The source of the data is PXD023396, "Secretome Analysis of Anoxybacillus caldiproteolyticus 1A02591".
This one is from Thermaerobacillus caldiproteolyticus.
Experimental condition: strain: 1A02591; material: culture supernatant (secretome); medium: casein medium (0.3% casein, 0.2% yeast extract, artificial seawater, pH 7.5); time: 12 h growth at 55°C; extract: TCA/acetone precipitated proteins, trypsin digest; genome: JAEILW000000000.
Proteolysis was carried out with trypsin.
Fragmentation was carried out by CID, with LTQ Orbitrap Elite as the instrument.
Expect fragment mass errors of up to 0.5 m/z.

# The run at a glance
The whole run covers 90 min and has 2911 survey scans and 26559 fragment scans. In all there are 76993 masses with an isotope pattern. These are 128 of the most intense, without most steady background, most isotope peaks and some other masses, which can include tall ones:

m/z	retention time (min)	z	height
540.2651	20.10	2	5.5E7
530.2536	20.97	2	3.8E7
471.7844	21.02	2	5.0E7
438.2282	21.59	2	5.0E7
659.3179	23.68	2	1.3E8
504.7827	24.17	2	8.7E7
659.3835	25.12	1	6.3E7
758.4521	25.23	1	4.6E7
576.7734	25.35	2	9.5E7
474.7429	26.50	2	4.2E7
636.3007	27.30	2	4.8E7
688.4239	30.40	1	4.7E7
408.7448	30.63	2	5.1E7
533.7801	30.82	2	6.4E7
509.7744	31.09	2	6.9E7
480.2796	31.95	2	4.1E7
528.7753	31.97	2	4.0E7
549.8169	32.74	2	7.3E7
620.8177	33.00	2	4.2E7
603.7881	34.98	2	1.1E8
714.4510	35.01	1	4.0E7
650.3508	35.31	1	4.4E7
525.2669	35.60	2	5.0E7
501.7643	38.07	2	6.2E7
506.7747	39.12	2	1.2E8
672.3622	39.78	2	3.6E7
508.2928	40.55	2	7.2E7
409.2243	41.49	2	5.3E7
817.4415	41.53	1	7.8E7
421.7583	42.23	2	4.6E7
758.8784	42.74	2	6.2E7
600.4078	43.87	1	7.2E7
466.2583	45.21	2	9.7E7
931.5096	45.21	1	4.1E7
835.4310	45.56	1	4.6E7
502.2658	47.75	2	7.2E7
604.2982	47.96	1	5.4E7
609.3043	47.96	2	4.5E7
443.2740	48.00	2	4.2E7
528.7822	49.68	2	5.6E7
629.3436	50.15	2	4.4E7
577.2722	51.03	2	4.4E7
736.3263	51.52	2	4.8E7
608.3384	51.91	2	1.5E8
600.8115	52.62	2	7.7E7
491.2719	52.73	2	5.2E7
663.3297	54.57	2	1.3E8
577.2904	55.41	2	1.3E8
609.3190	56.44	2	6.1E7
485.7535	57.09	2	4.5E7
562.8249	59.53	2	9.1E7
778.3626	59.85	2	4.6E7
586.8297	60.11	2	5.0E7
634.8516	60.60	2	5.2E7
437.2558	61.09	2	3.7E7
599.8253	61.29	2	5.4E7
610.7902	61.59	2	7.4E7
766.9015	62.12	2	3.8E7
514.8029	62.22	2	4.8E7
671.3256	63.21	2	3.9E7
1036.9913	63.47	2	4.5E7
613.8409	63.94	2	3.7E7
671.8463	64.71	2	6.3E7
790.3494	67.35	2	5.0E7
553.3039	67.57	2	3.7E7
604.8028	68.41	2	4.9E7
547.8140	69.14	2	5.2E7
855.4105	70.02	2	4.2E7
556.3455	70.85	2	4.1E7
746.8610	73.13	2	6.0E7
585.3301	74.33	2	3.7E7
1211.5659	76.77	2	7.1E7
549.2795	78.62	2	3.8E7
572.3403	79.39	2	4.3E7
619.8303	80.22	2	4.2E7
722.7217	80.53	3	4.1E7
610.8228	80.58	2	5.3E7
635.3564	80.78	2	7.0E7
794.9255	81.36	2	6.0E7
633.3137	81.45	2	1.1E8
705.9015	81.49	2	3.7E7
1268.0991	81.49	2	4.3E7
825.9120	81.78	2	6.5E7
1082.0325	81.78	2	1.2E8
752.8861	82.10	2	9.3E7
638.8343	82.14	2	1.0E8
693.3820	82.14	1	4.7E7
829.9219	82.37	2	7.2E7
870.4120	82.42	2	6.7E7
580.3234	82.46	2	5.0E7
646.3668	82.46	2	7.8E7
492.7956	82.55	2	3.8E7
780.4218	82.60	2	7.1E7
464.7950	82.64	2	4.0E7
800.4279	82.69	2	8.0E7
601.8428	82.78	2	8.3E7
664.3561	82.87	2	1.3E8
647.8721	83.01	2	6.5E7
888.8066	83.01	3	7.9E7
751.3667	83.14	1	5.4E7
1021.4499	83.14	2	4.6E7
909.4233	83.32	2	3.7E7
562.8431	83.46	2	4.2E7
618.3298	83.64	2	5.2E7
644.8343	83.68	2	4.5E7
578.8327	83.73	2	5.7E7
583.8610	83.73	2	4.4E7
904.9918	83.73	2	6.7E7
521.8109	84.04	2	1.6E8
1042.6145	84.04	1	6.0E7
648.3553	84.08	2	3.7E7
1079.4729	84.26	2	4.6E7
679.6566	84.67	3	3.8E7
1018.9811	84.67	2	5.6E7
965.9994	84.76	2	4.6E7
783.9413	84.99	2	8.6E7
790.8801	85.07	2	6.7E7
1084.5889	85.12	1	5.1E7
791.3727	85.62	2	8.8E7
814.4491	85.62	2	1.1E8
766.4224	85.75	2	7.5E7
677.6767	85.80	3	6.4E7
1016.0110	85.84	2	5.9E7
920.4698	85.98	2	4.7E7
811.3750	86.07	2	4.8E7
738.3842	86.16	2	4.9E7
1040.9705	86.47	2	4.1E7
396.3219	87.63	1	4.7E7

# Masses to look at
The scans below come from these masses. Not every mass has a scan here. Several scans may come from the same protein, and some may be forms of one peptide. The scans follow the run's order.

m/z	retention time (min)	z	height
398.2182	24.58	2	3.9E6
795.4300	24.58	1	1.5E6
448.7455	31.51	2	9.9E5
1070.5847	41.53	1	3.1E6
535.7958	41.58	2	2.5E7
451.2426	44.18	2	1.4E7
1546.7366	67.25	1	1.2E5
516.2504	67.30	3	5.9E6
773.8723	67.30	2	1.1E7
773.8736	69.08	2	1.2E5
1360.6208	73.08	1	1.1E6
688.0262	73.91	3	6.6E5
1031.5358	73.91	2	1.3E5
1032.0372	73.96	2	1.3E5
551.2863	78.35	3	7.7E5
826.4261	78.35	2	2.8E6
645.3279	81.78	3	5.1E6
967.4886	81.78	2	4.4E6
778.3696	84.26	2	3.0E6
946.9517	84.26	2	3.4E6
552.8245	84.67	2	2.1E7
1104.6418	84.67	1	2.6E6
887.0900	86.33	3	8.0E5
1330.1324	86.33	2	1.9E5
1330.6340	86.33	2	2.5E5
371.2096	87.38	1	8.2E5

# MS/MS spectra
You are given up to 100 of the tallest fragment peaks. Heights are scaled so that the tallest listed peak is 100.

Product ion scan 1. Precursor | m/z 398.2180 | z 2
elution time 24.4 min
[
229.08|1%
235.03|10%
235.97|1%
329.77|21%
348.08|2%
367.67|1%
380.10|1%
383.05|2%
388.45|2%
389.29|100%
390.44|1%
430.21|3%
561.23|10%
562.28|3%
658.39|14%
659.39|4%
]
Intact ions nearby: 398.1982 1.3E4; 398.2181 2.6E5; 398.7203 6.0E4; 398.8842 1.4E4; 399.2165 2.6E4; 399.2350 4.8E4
Candidates:
#1 HPMAALR - highly likely, 95%
Source protein: Citrate synthase (HNR31_000537, A0A7V9Z4C9, Thermaerobacillus caldiproteolyticus)
Annotated peaks:
| m/z | ion |
|---|---|
| 430.21 | y4 |
| 561.23 | y5 |
| 658.39 | y6 |
| 329.77 | y6++ |
| 235.03 | b2 |
| 389.29 | parent-H2O++ |
| 562.28 | y5 iso1 |
| 659.39 | y6 iso1 |

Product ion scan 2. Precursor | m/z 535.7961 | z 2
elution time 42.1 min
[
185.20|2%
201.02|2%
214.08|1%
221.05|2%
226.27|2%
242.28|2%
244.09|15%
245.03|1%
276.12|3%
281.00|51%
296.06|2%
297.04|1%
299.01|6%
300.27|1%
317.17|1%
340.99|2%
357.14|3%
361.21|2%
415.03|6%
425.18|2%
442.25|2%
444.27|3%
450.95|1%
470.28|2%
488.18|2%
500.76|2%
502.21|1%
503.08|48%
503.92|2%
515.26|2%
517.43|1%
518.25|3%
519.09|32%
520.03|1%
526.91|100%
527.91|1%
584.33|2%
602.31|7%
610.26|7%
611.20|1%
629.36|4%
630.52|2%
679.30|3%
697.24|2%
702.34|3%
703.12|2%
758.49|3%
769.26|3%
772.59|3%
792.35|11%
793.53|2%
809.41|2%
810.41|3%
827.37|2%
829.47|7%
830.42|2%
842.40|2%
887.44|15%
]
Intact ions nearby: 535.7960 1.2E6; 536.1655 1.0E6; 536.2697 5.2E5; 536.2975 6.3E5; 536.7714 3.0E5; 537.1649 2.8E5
Candidates:
#1 QLAENASIPK - almost certain, 99%
Source protein: Citrate synthase (HNR31_000537, A0A7V9Z4C9, Thermaerobacillus caldiproteolyticus)
Annotated peaks:
| m/z | ion |
|---|---|
| 244.09 | y2 |
| 357.14 | y3 |
| 444.27 | y4 |
| 515.26 | y5 |
| 629.36 | y6 |
| 758.49 | y7 |
| 829.47 | y8 |
| 610.26 | b6-NH3 |
| 697.24 | b7-NH3 |
| 810.41 | b8-NH3 |
| 526.91 | parent-H2O++ |
| 611.20 | b6-NH3 iso1 |
| 630.52 | y6 iso1 |
| 830.42 | y8 iso1 |

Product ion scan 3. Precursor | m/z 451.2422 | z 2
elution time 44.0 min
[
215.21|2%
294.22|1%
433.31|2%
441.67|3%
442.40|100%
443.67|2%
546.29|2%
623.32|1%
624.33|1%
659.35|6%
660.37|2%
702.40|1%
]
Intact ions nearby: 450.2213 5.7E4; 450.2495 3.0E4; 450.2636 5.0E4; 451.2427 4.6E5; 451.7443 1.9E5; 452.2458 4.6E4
Candidates:
#1 EIIDHFK - more likely than not, 70%
Source protein: Citrate synthase (HNR31_000537, A0A7V9Z4C9, Thermaerobacillus caldiproteolyticus), if the peptide is right
Annotated peaks:
| m/z | ion |
|---|---|
| 294.22 | y2 |
| 659.35 | y5 |
| 215.21 | a2 |
| 442.40 | parent-H2O++ |
| 660.37 | y5 iso1 |

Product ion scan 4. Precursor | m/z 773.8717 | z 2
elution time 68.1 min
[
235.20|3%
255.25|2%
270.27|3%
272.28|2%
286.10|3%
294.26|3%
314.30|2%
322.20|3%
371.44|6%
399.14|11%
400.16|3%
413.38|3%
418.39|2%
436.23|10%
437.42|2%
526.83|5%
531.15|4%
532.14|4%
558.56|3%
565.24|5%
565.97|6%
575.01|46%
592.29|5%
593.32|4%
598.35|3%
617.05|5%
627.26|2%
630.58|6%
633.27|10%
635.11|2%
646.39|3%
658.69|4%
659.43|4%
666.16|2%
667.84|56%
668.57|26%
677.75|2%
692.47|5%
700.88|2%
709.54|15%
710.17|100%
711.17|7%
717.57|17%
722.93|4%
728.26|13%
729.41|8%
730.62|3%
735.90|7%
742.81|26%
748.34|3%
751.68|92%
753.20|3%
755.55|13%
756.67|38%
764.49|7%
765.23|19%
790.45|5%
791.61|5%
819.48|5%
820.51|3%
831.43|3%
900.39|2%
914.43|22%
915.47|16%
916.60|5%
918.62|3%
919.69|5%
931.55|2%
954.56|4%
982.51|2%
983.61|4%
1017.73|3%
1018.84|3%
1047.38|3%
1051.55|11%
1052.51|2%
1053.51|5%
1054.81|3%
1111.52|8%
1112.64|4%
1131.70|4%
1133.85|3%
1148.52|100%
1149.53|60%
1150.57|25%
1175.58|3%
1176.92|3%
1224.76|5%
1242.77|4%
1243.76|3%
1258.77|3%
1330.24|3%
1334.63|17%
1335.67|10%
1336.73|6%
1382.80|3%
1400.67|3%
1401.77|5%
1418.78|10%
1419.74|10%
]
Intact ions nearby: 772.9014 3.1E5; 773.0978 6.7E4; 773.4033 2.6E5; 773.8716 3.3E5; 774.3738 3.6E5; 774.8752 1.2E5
Candidates:
#1 LVGEPHWYEMSAK - almost certain, 99%
Source protein: Citrate synthase (HNR31_000537, A0A7V9Z4C9, Thermaerobacillus caldiproteolyticus)
Annotated peaks:
| m/z | ion |
|---|---|
| 436.23 | y4 |
| 565.24 | y5 |
| 728.26 | y6 |
| 914.43 | y7 |
| 1051.55 | y8 |
| 1148.52 | y9 |
| 575.01 | y9++ |
| 1334.63 | y11 |
| 667.84 | y11++ |
| 717.57 | y12++ |
| 270.27 | b3 |
| 399.14 | b4 |
| 633.27 | b6 |
| 819.48 | b7 |
| 982.51 | b8 |
| 1111.52 | b9 |
| 1400.67 | b12 |
| 400.16 | b4 iso1 |
| 437.42 | y4 iso1 |
| 729.41 | y6 iso1 |
| 820.51 | b7 iso1 |
| 915.47 | y7 iso1 |
| 1052.51 | y8 iso1 |
| 1112.64 | b9 iso1 |
| 1149.53 | y9 iso1 |
| 1335.67 | y11 iso1 |

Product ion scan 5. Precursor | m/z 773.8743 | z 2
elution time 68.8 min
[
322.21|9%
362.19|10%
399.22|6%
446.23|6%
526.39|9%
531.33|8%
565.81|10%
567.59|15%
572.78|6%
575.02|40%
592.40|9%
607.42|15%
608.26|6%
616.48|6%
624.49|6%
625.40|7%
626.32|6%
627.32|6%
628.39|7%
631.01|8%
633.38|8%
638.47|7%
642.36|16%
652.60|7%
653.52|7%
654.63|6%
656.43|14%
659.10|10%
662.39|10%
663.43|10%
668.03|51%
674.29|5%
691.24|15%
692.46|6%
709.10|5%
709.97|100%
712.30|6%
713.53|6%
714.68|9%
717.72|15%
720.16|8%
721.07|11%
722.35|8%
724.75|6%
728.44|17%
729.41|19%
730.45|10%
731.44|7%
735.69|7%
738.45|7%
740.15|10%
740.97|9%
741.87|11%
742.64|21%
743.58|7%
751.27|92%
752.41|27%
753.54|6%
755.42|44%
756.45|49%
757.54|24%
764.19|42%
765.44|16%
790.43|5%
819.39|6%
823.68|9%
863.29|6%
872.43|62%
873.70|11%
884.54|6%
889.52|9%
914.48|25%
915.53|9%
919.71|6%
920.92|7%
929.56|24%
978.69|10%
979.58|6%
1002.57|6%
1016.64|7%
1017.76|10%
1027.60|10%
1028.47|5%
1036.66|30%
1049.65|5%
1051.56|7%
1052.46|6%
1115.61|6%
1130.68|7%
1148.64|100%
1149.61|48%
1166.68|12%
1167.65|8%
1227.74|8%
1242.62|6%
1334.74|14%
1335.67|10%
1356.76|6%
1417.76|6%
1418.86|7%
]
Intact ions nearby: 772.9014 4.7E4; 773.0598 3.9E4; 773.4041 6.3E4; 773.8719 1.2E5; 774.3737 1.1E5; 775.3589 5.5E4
The same precursor as scan 4. The peaks in common include scan 4's y6, y7, y8, y9, y9++, y11, y11++ and y12++.
Candidates:
#1 LVGEPHWYEMSAK - almost certain, 99%
Source protein: Citrate synthase (HNR31_000537, A0A7V9Z4C9, Thermaerobacillus caldiproteolyticus)
Annotated peaks:
| m/z | ion |
|---|---|
| 728.44 | y6 |
| 914.48 | y7 |
| 1051.56 | y8 |
| 526.39 | y8++ |
| 1148.64 | y9 |
| 575.02 | y9++ |
| 1334.74 | y11 |
| 668.03 | y11++ |
| 717.72 | y12++ |
| 399.22 | b4 |
| 633.38 | b6 |
| 819.39 | b7 |
| 1242.62 | b10 |
| 1130.68 | y9-H2O |
| 915.53 | y7 iso1 |
| 1149.61 | y9 iso1 |
| 1335.67 | y11 iso1 |

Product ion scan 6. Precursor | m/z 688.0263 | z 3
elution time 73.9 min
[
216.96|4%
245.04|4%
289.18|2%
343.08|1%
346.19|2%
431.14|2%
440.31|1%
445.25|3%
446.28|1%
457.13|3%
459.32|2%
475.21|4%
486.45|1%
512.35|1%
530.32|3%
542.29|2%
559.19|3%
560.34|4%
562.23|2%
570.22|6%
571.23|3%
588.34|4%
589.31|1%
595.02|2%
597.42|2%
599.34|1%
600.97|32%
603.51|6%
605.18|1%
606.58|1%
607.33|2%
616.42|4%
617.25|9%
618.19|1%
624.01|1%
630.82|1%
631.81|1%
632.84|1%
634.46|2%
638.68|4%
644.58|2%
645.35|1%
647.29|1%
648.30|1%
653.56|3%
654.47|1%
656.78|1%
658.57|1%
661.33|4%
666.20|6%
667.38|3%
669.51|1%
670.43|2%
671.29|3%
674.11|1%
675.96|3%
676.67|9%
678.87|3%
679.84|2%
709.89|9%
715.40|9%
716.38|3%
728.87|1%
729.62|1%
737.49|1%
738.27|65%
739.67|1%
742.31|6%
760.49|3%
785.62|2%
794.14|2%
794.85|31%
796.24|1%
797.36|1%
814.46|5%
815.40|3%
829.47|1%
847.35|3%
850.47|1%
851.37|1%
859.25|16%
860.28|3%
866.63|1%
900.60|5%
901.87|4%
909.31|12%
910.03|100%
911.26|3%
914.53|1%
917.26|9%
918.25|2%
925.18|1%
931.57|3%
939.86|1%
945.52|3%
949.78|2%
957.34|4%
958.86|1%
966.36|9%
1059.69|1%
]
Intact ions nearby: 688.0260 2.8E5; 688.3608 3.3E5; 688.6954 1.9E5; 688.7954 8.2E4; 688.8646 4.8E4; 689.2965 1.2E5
Candidates:
#1 MLTEIGSVDNVQSYIHKK - almost certain, 99%
Source protein: Citrate synthase (HNR31_000537, A0A7V9Z4C9, Thermaerobacillus caldiproteolyticus)
Annotated peaks:
| m/z | ion |
|---|---|
| 616.42 | y10++ |
| 738.27 | y13++ |
| 794.85 | y14++ |
| 859.25 | y15++ |
| 909.31 | y16++ |
| 966.36 | y17++ |
| 245.04 | b2 |
| 346.19 | b3 |
| 475.21 | b4 |
| 588.34 | b5 |
| 670.43 | y5-H2O |
| 715.40 | b7-NH3 |
| 617.25 | a6 |
| 589.31 | b5 iso1 |
| 716.38 | b7-NH3 iso1 |

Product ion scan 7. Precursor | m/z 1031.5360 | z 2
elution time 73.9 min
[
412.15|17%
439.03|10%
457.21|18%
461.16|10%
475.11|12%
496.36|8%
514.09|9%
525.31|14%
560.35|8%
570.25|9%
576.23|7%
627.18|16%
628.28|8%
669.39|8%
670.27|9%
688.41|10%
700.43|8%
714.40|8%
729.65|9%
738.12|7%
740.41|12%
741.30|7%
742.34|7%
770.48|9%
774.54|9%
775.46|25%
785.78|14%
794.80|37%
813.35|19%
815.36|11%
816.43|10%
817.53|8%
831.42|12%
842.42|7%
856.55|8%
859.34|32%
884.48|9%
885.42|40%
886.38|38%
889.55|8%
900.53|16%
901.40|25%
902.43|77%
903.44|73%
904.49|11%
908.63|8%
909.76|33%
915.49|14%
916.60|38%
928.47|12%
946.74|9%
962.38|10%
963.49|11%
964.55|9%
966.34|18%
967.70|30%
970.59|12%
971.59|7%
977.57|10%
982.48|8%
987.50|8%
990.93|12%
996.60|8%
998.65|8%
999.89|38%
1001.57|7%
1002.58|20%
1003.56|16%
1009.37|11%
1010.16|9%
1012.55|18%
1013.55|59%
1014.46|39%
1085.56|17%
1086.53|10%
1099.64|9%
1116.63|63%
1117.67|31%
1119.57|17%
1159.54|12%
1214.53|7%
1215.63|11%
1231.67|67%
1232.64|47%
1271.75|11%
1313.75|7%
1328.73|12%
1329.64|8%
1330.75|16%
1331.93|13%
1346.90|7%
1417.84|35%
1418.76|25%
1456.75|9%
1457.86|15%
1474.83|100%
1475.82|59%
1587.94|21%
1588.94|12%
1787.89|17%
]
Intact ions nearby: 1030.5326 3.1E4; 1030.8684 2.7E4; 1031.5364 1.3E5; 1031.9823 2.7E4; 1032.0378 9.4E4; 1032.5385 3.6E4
The same neutral mass as scan 6, at another charge and at about the same time. The peaks in common include that scan's b4, y13++, y14++, y15++ and y16++.
Candidates:
#1 MLTEIGSVDNVQSYIHKK - almost certain, 99%
Source protein: Citrate synthase (HNR31_000537, A0A7V9Z4C9, Thermaerobacillus caldiproteolyticus)
Annotated peaks:
| m/z | ion |
|---|---|
| 412.15 | y3 |
| 525.31 | y4 |
| 688.41 | y5 |
| 775.46 | y6 |
| 1002.58 | y8 |
| 1116.63 | y9 |
| 1231.67 | y10 |
| 1330.75 | y11 |
| 1417.84 | y12 |
| 1474.83 | y13 |
| 738.12 | y13++ |
| 1587.94 | y14 |
| 794.80 | y14++ |
| 859.34 | y15++ |
| 909.76 | y16++ |
| 475.11 | b4 |
| 831.42 | b8 |
| 1159.54 | b11 |
| 1787.89 | b16 |
| 1099.64 | y9-NH3 |
| 1214.53 | y10-NH3 |
| 1313.75 | y11-NH3 |
| 1456.75 | y13-H2O |
| 457.21 | b4-H2O |
| 570.25 | b5-H2O |
| 714.40 | b7-H2O |
| 813.35 | b8-H2O |
| 928.47 | b9-H2O |
| 560.35 | a5 |
| 1117.67 | y9 iso1 |
| 1232.64 | y10 iso1 |
| 1331.93 | y11 iso1 |
| 1418.76 | y12 iso1 |
| 1475.82 | y13 iso1 |
| 1588.94 | y14 iso1 |

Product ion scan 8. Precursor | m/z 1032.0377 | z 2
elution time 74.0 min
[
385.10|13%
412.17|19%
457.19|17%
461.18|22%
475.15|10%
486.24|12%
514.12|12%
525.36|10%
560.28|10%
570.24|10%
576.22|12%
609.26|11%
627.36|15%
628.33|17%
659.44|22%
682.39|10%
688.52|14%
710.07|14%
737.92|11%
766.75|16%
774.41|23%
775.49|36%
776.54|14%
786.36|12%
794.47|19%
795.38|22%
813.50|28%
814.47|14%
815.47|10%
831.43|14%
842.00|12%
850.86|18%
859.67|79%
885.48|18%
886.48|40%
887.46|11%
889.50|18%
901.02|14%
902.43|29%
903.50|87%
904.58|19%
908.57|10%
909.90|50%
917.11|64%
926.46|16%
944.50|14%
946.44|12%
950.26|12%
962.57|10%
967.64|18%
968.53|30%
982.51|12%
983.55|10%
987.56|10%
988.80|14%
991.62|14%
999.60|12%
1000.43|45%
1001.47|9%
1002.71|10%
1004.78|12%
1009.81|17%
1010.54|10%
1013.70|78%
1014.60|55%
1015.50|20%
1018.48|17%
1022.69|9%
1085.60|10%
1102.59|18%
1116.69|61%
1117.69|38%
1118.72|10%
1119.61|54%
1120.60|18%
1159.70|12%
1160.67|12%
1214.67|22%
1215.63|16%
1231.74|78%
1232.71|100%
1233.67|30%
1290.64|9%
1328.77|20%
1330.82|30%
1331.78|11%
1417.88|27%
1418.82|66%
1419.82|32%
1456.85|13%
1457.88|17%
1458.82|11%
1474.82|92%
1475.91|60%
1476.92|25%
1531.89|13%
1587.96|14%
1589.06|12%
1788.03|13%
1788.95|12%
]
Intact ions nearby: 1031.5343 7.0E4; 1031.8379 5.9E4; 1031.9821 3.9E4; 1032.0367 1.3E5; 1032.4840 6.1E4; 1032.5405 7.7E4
Candidates:
#1 MLTEIGSVDNVQSYIHKK with an M+1 precursor - almost certain, 99%
Source protein: Citrate synthase (HNR31_000537, A0A7V9Z4C9, Thermaerobacillus caldiproteolyticus)
Annotated peaks:
| m/z | ion |
|---|---|
| 525.36 | y4 |
| 688.52 | y5 |
| 775.49 | y6 |
| 903.50 | y7 |
| 1002.71 | y8 |
| 1116.69 | y9 |
| 1231.74 | y10 |
| 1330.82 | y11 |
| 1417.88 | y12 |
| 1474.82 | y13 |
| 737.92 | y13++ |
| 1587.96 | y14 |
| 794.47 | y14++ |
| 909.90 | y16++ |
| 475.15 | b4 |
| 831.43 | b8 |
| 946.44 | b9 |
| 1159.70 | b11 |
| 1788.03 | b16 |
| 1214.67 | y10-NH3 |
| 1456.85 | y13-H2O |
| 457.19 | b4-H2O |
| 627.36 | b6-H2O |
| 813.50 | b8-H2O |
| 560.28 | a5 |
| 1022.69 | parent-H2O++ |
| 776.54 | y6 iso1 |
| 814.47 | b8-H2O iso1 |
| 904.58 | y7 iso1 |
| 1117.69 | y9 iso1 |
| 1215.63 | y10-NH3 iso1 |
| 1331.78 | y11 iso1 |
| 1475.91 | y13 iso1 |
| 1589.06 | y14 iso1 |
| 1788.95 | b16 iso1 |

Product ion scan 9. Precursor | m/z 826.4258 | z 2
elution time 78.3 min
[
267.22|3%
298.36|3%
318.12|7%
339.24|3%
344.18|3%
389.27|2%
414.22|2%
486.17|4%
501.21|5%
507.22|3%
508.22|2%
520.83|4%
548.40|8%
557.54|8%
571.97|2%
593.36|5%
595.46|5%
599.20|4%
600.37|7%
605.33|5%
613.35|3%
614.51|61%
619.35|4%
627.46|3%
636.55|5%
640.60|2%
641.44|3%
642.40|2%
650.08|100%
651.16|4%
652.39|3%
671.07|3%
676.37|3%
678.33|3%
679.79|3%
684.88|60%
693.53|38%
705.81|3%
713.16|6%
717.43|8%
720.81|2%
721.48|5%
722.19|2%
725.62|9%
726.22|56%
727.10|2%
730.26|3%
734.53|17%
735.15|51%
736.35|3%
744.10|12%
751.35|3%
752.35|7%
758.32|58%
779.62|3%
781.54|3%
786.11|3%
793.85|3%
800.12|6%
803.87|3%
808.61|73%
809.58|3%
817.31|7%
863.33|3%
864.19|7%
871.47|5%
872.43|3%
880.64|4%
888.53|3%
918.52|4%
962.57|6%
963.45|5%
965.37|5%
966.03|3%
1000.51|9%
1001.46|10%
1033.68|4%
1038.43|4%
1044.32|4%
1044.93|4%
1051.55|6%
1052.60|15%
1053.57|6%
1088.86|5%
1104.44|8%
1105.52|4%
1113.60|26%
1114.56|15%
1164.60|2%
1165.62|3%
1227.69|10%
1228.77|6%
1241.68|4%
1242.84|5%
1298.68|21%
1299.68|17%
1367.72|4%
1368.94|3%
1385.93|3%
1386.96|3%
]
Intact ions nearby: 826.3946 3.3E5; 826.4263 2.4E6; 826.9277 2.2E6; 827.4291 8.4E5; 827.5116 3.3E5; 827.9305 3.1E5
Candidates:
#1 ALILHADHELNASTF - almost certain, 99%
Source protein: Citrate synthase (HNR31_000537, A0A7V9Z4C9, Thermaerobacillus caldiproteolyticus)
Annotated peaks:
| m/z | ion |
|---|---|
| 267.22 | y2 |
| 918.52 | y8 |
| 1104.44 | y10 |
| 298.36 | b3 |
| 548.40 | b5 |
| 619.35 | b6 |
| 871.47 | b8 |
| 1000.51 | b9 |
| 1113.60 | b10 |
| 1227.69 | b11 |
| 614.51 | b11++ |
| 1298.68 | b12 |
| 650.08 | b12++ |
| 693.53 | b13++ |
| 744.10 | b14++ |
| 725.62 | y13-H2O++ |
| 1367.72 | b13-H2O |
| 734.53 | y13++ or b7 |
| 872.43 | b8 iso1 |
| 1105.52 | y10 iso1 |
| 1114.56 | b10 iso1 |
| 1228.77 | b11 iso1 |
| 1299.68 | b12 iso1 |

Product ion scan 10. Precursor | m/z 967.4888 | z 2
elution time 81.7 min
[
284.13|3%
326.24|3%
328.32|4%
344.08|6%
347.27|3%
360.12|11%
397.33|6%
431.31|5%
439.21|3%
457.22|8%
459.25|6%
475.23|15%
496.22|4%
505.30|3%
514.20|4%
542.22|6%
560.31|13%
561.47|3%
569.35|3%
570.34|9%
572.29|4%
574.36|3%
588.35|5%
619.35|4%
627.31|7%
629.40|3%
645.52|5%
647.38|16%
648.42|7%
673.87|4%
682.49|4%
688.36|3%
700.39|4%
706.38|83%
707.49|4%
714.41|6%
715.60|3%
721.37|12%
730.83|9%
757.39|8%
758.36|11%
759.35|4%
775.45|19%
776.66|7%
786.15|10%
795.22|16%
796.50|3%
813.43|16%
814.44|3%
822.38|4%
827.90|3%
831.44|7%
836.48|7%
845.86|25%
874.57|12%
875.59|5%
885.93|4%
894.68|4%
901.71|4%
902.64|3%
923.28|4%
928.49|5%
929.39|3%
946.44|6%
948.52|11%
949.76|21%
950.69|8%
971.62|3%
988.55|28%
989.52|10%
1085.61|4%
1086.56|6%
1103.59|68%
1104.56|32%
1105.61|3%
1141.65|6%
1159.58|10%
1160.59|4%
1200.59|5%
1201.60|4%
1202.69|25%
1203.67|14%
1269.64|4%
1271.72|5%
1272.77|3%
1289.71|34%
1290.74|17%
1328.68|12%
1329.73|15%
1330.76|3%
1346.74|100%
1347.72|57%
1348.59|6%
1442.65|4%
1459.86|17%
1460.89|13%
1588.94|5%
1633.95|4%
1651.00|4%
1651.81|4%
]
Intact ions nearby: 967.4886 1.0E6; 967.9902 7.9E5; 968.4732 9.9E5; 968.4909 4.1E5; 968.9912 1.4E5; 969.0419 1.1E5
Relative to scan 6, the neutral mass is about 128.09 Da lighter. Shared peaks include that scan's b4 and b5. Shifted by that mass, divided by the ion's charge: scan 6's y13++ to 673.87 (y12++ here), y14++ to 730.83 (y13++ here), y15++ to 795.22 (y14++ here).
Candidates:
#1 MLTEIGSVDNVQSYIHK - almost certain, 99%
Source protein: Citrate synthase (HNR31_000537, A0A7V9Z4C9, Thermaerobacillus caldiproteolyticus)
Annotated peaks:
| m/z | ion |
|---|---|
| 284.13 | y2 |
| 397.33 | y3 |
| 647.38 | y5 |
| 775.45 | y6 |
| 874.57 | y7 |
| 988.55 | y8 |
| 1103.59 | y9 |
| 1202.69 | y10 |
| 1289.71 | y11 |
| 1346.74 | y12 |
| 673.87 | y12++ |
| 1459.86 | y13 |
| 730.83 | y13++ |
| 1588.94 | y14 |
| 795.22 | y14++ |
| 845.86 | y15++ |
| 475.23 | b4 |
| 588.35 | b5 |
| 831.44 | b8 |
| 946.44 | b9 |
| 1159.58 | b11 |
| 629.40 | y5-H2O |
| 757.39 | y6-H2O |
| 758.36 | y6-NH3 |
| 971.62 | y8-NH3 |
| 1085.61 | y9-H2O |
| 1086.56 | y9-NH3 |
| 1271.72 | y11-H2O |
| 1328.68 | y12-H2O |
| 1329.73 | y12-NH3 |
| 721.37 | y13-H2O++ |
| 786.15 | y14-H2O++ |
| 328.32 | b3-H2O |
| 457.22 | b4-H2O |
| 570.34 | b5-H2O |
| 627.31 | b6-H2O |
| 714.41 | b7-H2O |
| 813.43 | b8-H2O |
| 928.49 | b9-H2O |
| 1141.65 | b11-H2O |
| 1269.64 | b12-H2O |
| 560.31 | y4 or a5 |
| 648.42 | y5 iso1 |
| 715.60 | b7-H2O iso1 |
| 759.35 | y6-NH3 iso1 |
| 814.44 | b8-H2O iso1 |
| 875.59 | y7 iso1 |
| 929.39 | b9-H2O iso1 |
| 989.52 | y8 iso1 |
| 1104.56 | y9 iso1 |
| 1160.59 | b11 iso1 |
| 1203.67 | y10 iso1 |
| 1272.77 | y11-H2O iso1 |
| 1290.74 | y11 iso1 |
| 1330.76 | y12-NH3 iso1 |
| 1347.72 | y12 iso1 |
| 1460.89 | y13 iso1 |

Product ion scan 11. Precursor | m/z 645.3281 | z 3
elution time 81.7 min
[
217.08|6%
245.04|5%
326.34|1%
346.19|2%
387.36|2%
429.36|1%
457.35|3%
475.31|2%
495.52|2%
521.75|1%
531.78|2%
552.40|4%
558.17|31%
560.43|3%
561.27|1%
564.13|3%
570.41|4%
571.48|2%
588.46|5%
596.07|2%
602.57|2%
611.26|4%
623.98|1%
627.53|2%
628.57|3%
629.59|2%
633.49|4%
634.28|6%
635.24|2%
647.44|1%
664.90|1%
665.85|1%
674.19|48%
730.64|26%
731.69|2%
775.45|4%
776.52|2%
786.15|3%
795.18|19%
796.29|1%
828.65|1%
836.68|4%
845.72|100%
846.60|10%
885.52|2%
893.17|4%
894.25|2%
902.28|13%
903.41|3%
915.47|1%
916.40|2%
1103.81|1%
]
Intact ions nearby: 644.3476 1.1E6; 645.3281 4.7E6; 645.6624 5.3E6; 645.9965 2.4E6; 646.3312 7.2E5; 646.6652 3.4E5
The same neutral mass as scan 10, in a different charge state and at about the same time. Shared peaks include scan 10's b4, b5, y6, y12++, y13++, y14++ and y15++.
Candidates:
#1 MLTEIGSVDNVQSYIHK - almost certain, 99%
Source protein: Citrate synthase (HNR31_000537, A0A7V9Z4C9, Thermaerobacillus caldiproteolyticus)
Annotated peaks:
| m/z | ion |
|---|---|
| 560.43 | y4 |
| 775.45 | y6 |
| 552.40 | y9++ |
| 674.19 | y12++ |
| 730.64 | y13++ |
| 795.18 | y14++ |
| 845.72 | y15++ |
| 564.13 | y15+++ |
| 902.28 | y16++ |
| 245.04 | b2 |
| 475.31 | b4 |
| 588.46 | b5 |
| 786.15 | y14-H2O++ |
| 558.17 | y15-H2O+++ |
| 893.17 | y16-H2O++ |
| 457.35 | b4-H2O |
| 570.41 | b5-H2O |
| 217.08 | a2 |
| 561.27 | y4 iso1 |
| 776.52 | y6 iso1 |

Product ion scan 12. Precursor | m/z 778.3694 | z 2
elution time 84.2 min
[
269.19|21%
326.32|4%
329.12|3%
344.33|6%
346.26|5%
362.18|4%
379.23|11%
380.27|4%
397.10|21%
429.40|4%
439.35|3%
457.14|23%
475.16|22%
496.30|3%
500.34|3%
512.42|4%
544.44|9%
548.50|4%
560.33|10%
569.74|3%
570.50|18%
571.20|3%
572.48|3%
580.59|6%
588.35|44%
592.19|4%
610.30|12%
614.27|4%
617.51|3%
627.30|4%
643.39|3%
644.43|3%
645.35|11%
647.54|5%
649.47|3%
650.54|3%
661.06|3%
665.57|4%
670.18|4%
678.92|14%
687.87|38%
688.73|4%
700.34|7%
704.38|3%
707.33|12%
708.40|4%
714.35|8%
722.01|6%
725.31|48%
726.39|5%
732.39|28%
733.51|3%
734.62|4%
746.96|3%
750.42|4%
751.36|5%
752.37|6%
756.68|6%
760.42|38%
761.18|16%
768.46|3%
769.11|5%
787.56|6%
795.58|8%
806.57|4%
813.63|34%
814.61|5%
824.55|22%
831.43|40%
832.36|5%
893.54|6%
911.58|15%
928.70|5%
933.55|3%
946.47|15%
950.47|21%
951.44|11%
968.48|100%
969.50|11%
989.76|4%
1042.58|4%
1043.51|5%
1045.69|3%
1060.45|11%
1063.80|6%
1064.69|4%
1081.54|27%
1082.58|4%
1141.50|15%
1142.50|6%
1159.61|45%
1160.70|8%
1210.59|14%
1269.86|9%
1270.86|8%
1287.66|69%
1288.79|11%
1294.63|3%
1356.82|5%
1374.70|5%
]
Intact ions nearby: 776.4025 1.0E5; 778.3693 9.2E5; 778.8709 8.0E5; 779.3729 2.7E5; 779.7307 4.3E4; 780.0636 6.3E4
Compared with scan 11, the neutral mass is about 378.24 Da lighter. The peaks in common include scan 11's b4 and b5. Moved by the same mass: scan 11's y6 to 397.10 (y3 here).
Candidates:
#1 MLTEIGSVDNVQSY - almost certain, 99%
Source protein: Citrate synthase (HNR31_000537, A0A7V9Z4C9, Thermaerobacillus caldiproteolyticus)
Annotated peaks:
| m/z | ion |
|---|---|
| 269.19 | y2 |
| 397.10 | y3 |
| 496.30 | y4 |
| 610.30 | y5 |
| 725.31 | y6 |
| 824.55 | y7 |
| 911.58 | y8 |
| 968.48 | y9 |
| 1081.54 | y10 |
| 1210.59 | y11 |
| 346.26 | b3 |
| 475.16 | b4 |
| 588.35 | b5 |
| 645.35 | b6 |
| 732.39 | b7 |
| 831.43 | b8 |
| 946.47 | b9 |
| 1060.45 | b10 |
| 1159.61 | b11 |
| 1287.66 | b12 |
| 1374.70 | b13 |
| 379.23 | y3-H2O |
| 707.33 | y6-H2O |
| 950.47 | y9-H2O |
| 1294.63 | y12-NH3 |
| 457.14 | b4-H2O |
| 627.30 | b6-H2O |
| 714.35 | b7-H2O |
| 1042.58 | b10-H2O |
| 1043.51 | b10-NH3 |
| 1141.50 | b11-H2O |
| 560.33 | a5 |
| 704.38 | a7 |
| 726.39 | y6 iso1 |
| 733.51 | b7 iso1 |
| 832.36 | b8 iso1 |
| 969.50 | y9 iso1 |
| 1082.58 | y10 iso1 |
| 1160.70 | b11 iso1 |
| 1288.79 | b12 iso1 |

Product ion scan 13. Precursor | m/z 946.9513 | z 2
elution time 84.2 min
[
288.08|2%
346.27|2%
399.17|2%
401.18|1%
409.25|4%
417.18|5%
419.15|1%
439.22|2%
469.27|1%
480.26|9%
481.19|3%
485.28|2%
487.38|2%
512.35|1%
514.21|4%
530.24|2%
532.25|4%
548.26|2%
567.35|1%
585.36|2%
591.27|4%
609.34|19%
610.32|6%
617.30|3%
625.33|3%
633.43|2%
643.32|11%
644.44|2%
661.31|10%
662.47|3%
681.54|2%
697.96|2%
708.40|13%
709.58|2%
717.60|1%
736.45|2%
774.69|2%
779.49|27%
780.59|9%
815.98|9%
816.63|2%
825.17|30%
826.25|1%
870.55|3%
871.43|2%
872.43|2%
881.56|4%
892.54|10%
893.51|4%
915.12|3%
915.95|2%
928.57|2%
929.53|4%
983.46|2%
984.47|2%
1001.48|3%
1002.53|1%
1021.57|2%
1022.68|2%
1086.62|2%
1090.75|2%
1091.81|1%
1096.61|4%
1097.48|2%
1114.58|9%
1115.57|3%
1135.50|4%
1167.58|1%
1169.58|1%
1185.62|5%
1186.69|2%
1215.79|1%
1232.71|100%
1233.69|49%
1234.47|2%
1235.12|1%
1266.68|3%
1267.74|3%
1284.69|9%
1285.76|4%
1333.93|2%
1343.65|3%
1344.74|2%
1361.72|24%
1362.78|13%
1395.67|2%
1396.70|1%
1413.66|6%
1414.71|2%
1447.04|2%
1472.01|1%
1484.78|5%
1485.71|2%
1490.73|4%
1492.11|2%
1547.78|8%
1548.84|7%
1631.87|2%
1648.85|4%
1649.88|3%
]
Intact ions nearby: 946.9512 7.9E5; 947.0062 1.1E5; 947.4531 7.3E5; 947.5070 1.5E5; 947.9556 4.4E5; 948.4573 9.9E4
Candidates:
#1 MLTGEEPNEIAVEAFDK - almost certain, 99%
Source protein: Citrate synthase (HNR31_000537, A0A7V9Z4C9, Thermaerobacillus caldiproteolyticus)
Annotated peaks:
| m/z | ion |
|---|---|
| 409.25 | y3 |
| 480.26 | y4 |
| 609.34 | y5 |
| 708.40 | y6 |
| 779.49 | y7 |
| 892.54 | y8 |
| 1021.57 | y9 |
| 1135.50 | y10 |
| 1232.71 | y11 |
| 1361.72 | y12 |
| 1490.73 | y13 |
| 1547.78 | y14 |
| 1648.85 | y15 |
| 825.17 | y15++ |
| 881.56 | y16++ |
| 532.25 | b5 |
| 661.31 | b6 |
| 872.43 | b8 |
| 1001.48 | b9 |
| 1114.58 | b10 |
| 1185.62 | b11 |
| 1284.69 | b12 |
| 1413.66 | b13 |
| 1484.78 | b14 |
| 591.27 | y5-H2O |
| 1343.65 | y12-H2O |
| 815.98 | y15-H2O++ |
| 514.21 | b5-H2O |
| 643.32 | b6-H2O |
| 1096.61 | b10-H2O |
| 1266.68 | b12-H2O |
| 633.43 | a6 |
| 481.19 | y4 iso1 |
| 610.32 | y5 iso1 |
| 644.44 | b6-H2O iso1 |
| 662.47 | b6 iso1 |
| 709.58 | y6 iso1 |
| 780.59 | y7 iso1 |
| 893.51 | y8 iso1 |
| 1002.53 | b9 iso1 |
| 1022.68 | y9 iso1 |
| 1115.57 | b10 iso1 |
| 1186.69 | b11 iso1 |
| 1233.69 | y11 iso1 |
| 1285.76 | b12 iso1 |
| 1362.78 | y12 iso1 |
| 1414.71 | b13 iso1 |
| 1485.71 | b14 iso1 |
| 1548.84 | y14 iso1 |
| 1649.88 | y15 iso1 |

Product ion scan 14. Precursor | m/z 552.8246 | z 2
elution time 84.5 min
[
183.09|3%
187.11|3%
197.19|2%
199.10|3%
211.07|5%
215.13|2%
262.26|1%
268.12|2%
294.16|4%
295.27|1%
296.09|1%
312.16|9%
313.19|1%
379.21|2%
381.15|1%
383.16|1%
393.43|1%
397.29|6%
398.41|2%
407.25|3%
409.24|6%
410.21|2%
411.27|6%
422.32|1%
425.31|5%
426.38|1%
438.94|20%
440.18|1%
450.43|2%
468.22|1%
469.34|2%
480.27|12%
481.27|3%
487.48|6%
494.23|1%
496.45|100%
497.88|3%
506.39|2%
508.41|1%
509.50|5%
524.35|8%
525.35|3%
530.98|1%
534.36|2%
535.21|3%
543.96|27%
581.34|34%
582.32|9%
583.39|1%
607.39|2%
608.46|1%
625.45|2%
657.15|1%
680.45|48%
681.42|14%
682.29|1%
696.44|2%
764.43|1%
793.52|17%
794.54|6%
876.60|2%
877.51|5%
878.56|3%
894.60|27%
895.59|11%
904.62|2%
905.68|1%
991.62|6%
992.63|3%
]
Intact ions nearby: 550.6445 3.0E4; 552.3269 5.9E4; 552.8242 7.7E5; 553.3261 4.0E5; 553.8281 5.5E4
Candidates:
#1 IPTIVTAFSR - almost certain, 99%
Source protein: Citrate synthase (HNR31_000537, A0A7V9Z4C9, Thermaerobacillus caldiproteolyticus)
Annotated peaks:
| m/z | ion |
|---|---|
| 409.24 | y3 |
| 480.27 | y4 |
| 581.34 | y5 |
| 680.45 | y6 |
| 793.52 | y7 |
| 894.60 | y8 |
| 991.62 | y9 |
| 496.45 | y9++ |
| 211.07 | b2 |
| 312.16 | b3 |
| 425.31 | b4 |
| 524.35 | b5 |
| 625.45 | b6 |
| 876.60 | y8-H2O |
| 877.51 | y8-NH3 |
| 438.94 | y8-H2O++ |
| 294.16 | b3-H2O |
| 407.25 | b4-H2O |
| 506.39 | b5-H2O |
| 183.09 | a2 |
| 543.96 | parent-H2O++ |
| 410.21 | y3 iso1 |
| 426.38 | b4 iso1 |
| 481.27 | y4 iso1 |
| 525.35 | b5 iso1 |
| 582.32 | y5 iso1 |
| 681.42 | y6 iso1 |
| 794.54 | y7 iso1 |
| 878.56 | y8-NH3 iso1 |
| 895.59 | y8 iso1 |
| 992.63 | y9 iso1 |

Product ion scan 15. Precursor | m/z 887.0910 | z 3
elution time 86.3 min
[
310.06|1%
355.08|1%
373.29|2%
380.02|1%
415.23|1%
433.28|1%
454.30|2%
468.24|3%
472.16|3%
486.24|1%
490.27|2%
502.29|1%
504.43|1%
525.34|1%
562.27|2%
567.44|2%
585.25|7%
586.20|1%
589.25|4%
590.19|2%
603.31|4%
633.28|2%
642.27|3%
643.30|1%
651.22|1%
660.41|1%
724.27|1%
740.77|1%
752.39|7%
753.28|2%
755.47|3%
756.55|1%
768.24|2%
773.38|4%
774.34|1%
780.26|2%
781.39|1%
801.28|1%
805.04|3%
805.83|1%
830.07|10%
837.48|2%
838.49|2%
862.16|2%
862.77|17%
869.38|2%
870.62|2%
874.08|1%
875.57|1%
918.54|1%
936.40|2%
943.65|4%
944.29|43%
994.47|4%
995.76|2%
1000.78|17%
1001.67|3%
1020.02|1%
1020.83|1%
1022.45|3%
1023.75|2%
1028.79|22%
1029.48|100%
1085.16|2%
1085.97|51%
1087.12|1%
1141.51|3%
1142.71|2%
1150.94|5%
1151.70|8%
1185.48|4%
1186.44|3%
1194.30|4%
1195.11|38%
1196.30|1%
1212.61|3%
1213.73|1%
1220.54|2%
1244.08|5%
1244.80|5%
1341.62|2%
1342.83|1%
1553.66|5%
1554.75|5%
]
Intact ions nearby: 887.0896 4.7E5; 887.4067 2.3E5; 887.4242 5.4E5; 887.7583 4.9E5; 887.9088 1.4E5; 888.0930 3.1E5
Candidates:
#1 TAVSMLGLYDEEADVIDADANYRK - almost certain, 99%
Source protein: Citrate synthase (HNR31_000537, A0A7V9Z4C9, Thermaerobacillus caldiproteolyticus)
Annotated peaks:
| m/z | ion |
|---|---|
| 837.48 | y7 |
| 805.04 | y14++ |
| 862.77 | y15++ |
| 944.29 | y16++ |
| 1000.78 | y17++ |
| 1028.79 | y18++ |
| 1085.97 | y19++ |
| 1150.94 | y20++ |
| 1244.08 | y22++ |
| 830.07 | y22+++ |
| 603.31 | b6 |
| 773.38 | b8 |
| 472.16 | b5-H2O |
| 585.25 | b6-H2O |
| 642.27 | b7-H2O |
| 755.47 | b8-H2O |
| 586.20 | b6-H2O iso1 |
| 643.30 | b7-H2O iso1 |
| 756.55 | b8-H2O iso1 |
| 774.34 | b8 iso1 |

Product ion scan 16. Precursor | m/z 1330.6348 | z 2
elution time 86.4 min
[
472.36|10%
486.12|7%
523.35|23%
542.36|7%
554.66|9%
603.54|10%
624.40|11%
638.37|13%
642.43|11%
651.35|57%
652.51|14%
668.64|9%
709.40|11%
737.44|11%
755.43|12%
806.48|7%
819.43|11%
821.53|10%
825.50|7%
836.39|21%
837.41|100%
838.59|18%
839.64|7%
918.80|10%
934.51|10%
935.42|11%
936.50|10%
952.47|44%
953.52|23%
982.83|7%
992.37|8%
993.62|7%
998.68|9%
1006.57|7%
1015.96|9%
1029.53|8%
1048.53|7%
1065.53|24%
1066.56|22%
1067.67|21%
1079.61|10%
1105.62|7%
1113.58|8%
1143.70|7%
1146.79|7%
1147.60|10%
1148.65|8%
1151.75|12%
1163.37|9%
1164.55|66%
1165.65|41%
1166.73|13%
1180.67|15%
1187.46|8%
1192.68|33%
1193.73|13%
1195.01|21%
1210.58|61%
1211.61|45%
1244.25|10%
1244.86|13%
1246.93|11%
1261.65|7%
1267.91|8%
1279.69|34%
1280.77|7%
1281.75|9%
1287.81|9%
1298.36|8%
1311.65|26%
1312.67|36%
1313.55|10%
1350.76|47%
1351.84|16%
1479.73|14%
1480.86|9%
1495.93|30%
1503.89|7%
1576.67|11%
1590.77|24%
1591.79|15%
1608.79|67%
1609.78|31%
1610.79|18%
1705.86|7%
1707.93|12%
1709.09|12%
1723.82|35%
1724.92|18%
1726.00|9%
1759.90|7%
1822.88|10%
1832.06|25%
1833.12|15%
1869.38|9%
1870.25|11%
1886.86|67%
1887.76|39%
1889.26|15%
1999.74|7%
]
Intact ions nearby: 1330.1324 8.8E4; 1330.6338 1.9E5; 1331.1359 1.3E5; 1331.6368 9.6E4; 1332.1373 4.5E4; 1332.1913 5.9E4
Candidates:
#1 TAVSMLGLYDEEADVIDADANYRK with an M+1 precursor - almost certain, 99%
Source protein: Citrate synthase (HNR31_000537, A0A7V9Z4C9, Thermaerobacillus caldiproteolyticus)
Annotated peaks:
| m/z | ion |
|---|---|
| 651.35 | y5 |
| 837.41 | y7 |
| 952.47 | y8 |
| 1065.53 | y9 |
| 1164.55 | y10 |
| 1279.69 | y11 |
| 1350.76 | y12 |
| 1479.73 | y13 |
| 1608.79 | y14 |
| 1723.82 | y15 |
| 1886.86 | y16 |
| 1244.25 | y22++ |
| 936.50 | b9 |
| 1180.67 | b11 |
| 1707.93 | b16 |
| 1822.88 | b17 |
| 819.43 | y7-H2O |
| 935.42 | y8-NH3 |
| 1048.53 | y9-NH3 |
| 1147.60 | y10-NH3 |
| 1261.65 | y11-H2O |
| 1590.77 | y14-H2O |
| 1705.86 | y15-H2O |
| 642.43 | b7-H2O |
| 755.43 | b8-H2O |
| 1576.67 | b15-H2O |
| 652.51 | y5 iso1 |
| 838.59 | y7 iso1 |
| 953.52 | y8 iso1 |
| 1148.65 | y10-NH3 iso1 |
| 1165.65 | y10 iso1 |
| 1280.77 | y11 iso1 |
| 1351.84 | y12 iso1 |
| 1480.86 | y13 iso1 |
| 1591.79 | y14-H2O iso1 |
| 1609.78 | y14 iso1 |
| 1709.09 | b16 iso1 |
| 1724.92 | y15 iso1 |
| 1887.76 | y16 iso1 |

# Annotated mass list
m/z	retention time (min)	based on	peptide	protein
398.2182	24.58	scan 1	HPMAALR	Citrate synthase (A0A7V9Z4C9)
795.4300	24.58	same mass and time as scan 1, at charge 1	HPMAALR	Citrate synthase (A0A7V9Z4C9)
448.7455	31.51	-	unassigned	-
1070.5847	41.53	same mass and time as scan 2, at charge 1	QLAENASIPK	Citrate synthase (A0A7V9Z4C9)
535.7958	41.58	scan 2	QLAENASIPK	Citrate synthase (A0A7V9Z4C9)
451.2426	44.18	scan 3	EIIDHFK (uncertain)	Citrate synthase (A0A7V9Z4C9), if the peptide is right
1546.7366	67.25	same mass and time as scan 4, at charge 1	LVGEPHWYEMSAK	Citrate synthase (A0A7V9Z4C9)
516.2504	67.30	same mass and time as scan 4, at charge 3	LVGEPHWYEMSAK	Citrate synthase (A0A7V9Z4C9)
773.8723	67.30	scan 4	LVGEPHWYEMSAK	Citrate synthase (A0A7V9Z4C9)
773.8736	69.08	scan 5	LVGEPHWYEMSAK	Citrate synthase (A0A7V9Z4C9)
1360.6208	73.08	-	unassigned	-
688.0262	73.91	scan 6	MLTEIGSVDNVQSYIHKK	Citrate synthase (A0A7V9Z4C9)
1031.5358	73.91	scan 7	MLTEIGSVDNVQSYIHKK	Citrate synthase (A0A7V9Z4C9)
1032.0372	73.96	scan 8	MLTEIGSVDNVQSYIHKK with an M+1 precursor	Citrate synthase (A0A7V9Z4C9)
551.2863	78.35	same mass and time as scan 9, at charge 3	ALILHADHELNASTF	Citrate synthase (A0A7V9Z4C9)
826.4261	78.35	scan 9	ALILHADHELNASTF	Citrate synthase (A0A7V9Z4C9)
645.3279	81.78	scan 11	MLTEIGSVDNVQSYIHK	Citrate synthase (A0A7V9Z4C9)
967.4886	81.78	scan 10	MLTEIGSVDNVQSYIHK	Citrate synthase (A0A7V9Z4C9)
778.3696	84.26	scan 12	MLTEIGSVDNVQSY	Citrate synthase (A0A7V9Z4C9)
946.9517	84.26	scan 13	MLTGEEPNEIAVEAFDK	Citrate synthase (A0A7V9Z4C9)
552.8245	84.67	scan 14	IPTIVTAFSR	Citrate synthase (A0A7V9Z4C9)
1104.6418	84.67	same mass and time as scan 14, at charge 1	IPTIVTAFSR	Citrate synthase (A0A7V9Z4C9)
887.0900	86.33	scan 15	TAVSMLGLYDEEADVIDADANYRK	Citrate synthase (A0A7V9Z4C9)
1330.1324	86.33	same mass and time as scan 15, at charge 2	TAVSMLGLYDEEADVIDADANYRK	Citrate synthase (A0A7V9Z4C9)
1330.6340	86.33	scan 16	TAVSMLGLYDEEADVIDADANYRK with an M+1 precursor	Citrate synthase (A0A7V9Z4C9)
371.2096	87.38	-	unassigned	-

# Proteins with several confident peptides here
- Scans 1, 2, 4, 5, 6, 7, 8, 9, 10, 11, 12, 13, 14, 15 and 16: 10 peptides of Citrate synthase (HNR31_000537, A0A7V9Z4C9, Thermaerobacillus caldiproteolyticus). These scans cover residues 65-74, 89-119, 127-136, 159-190, 228-245 and 280-292 of its 372 residues. Scan 3 may belong here too.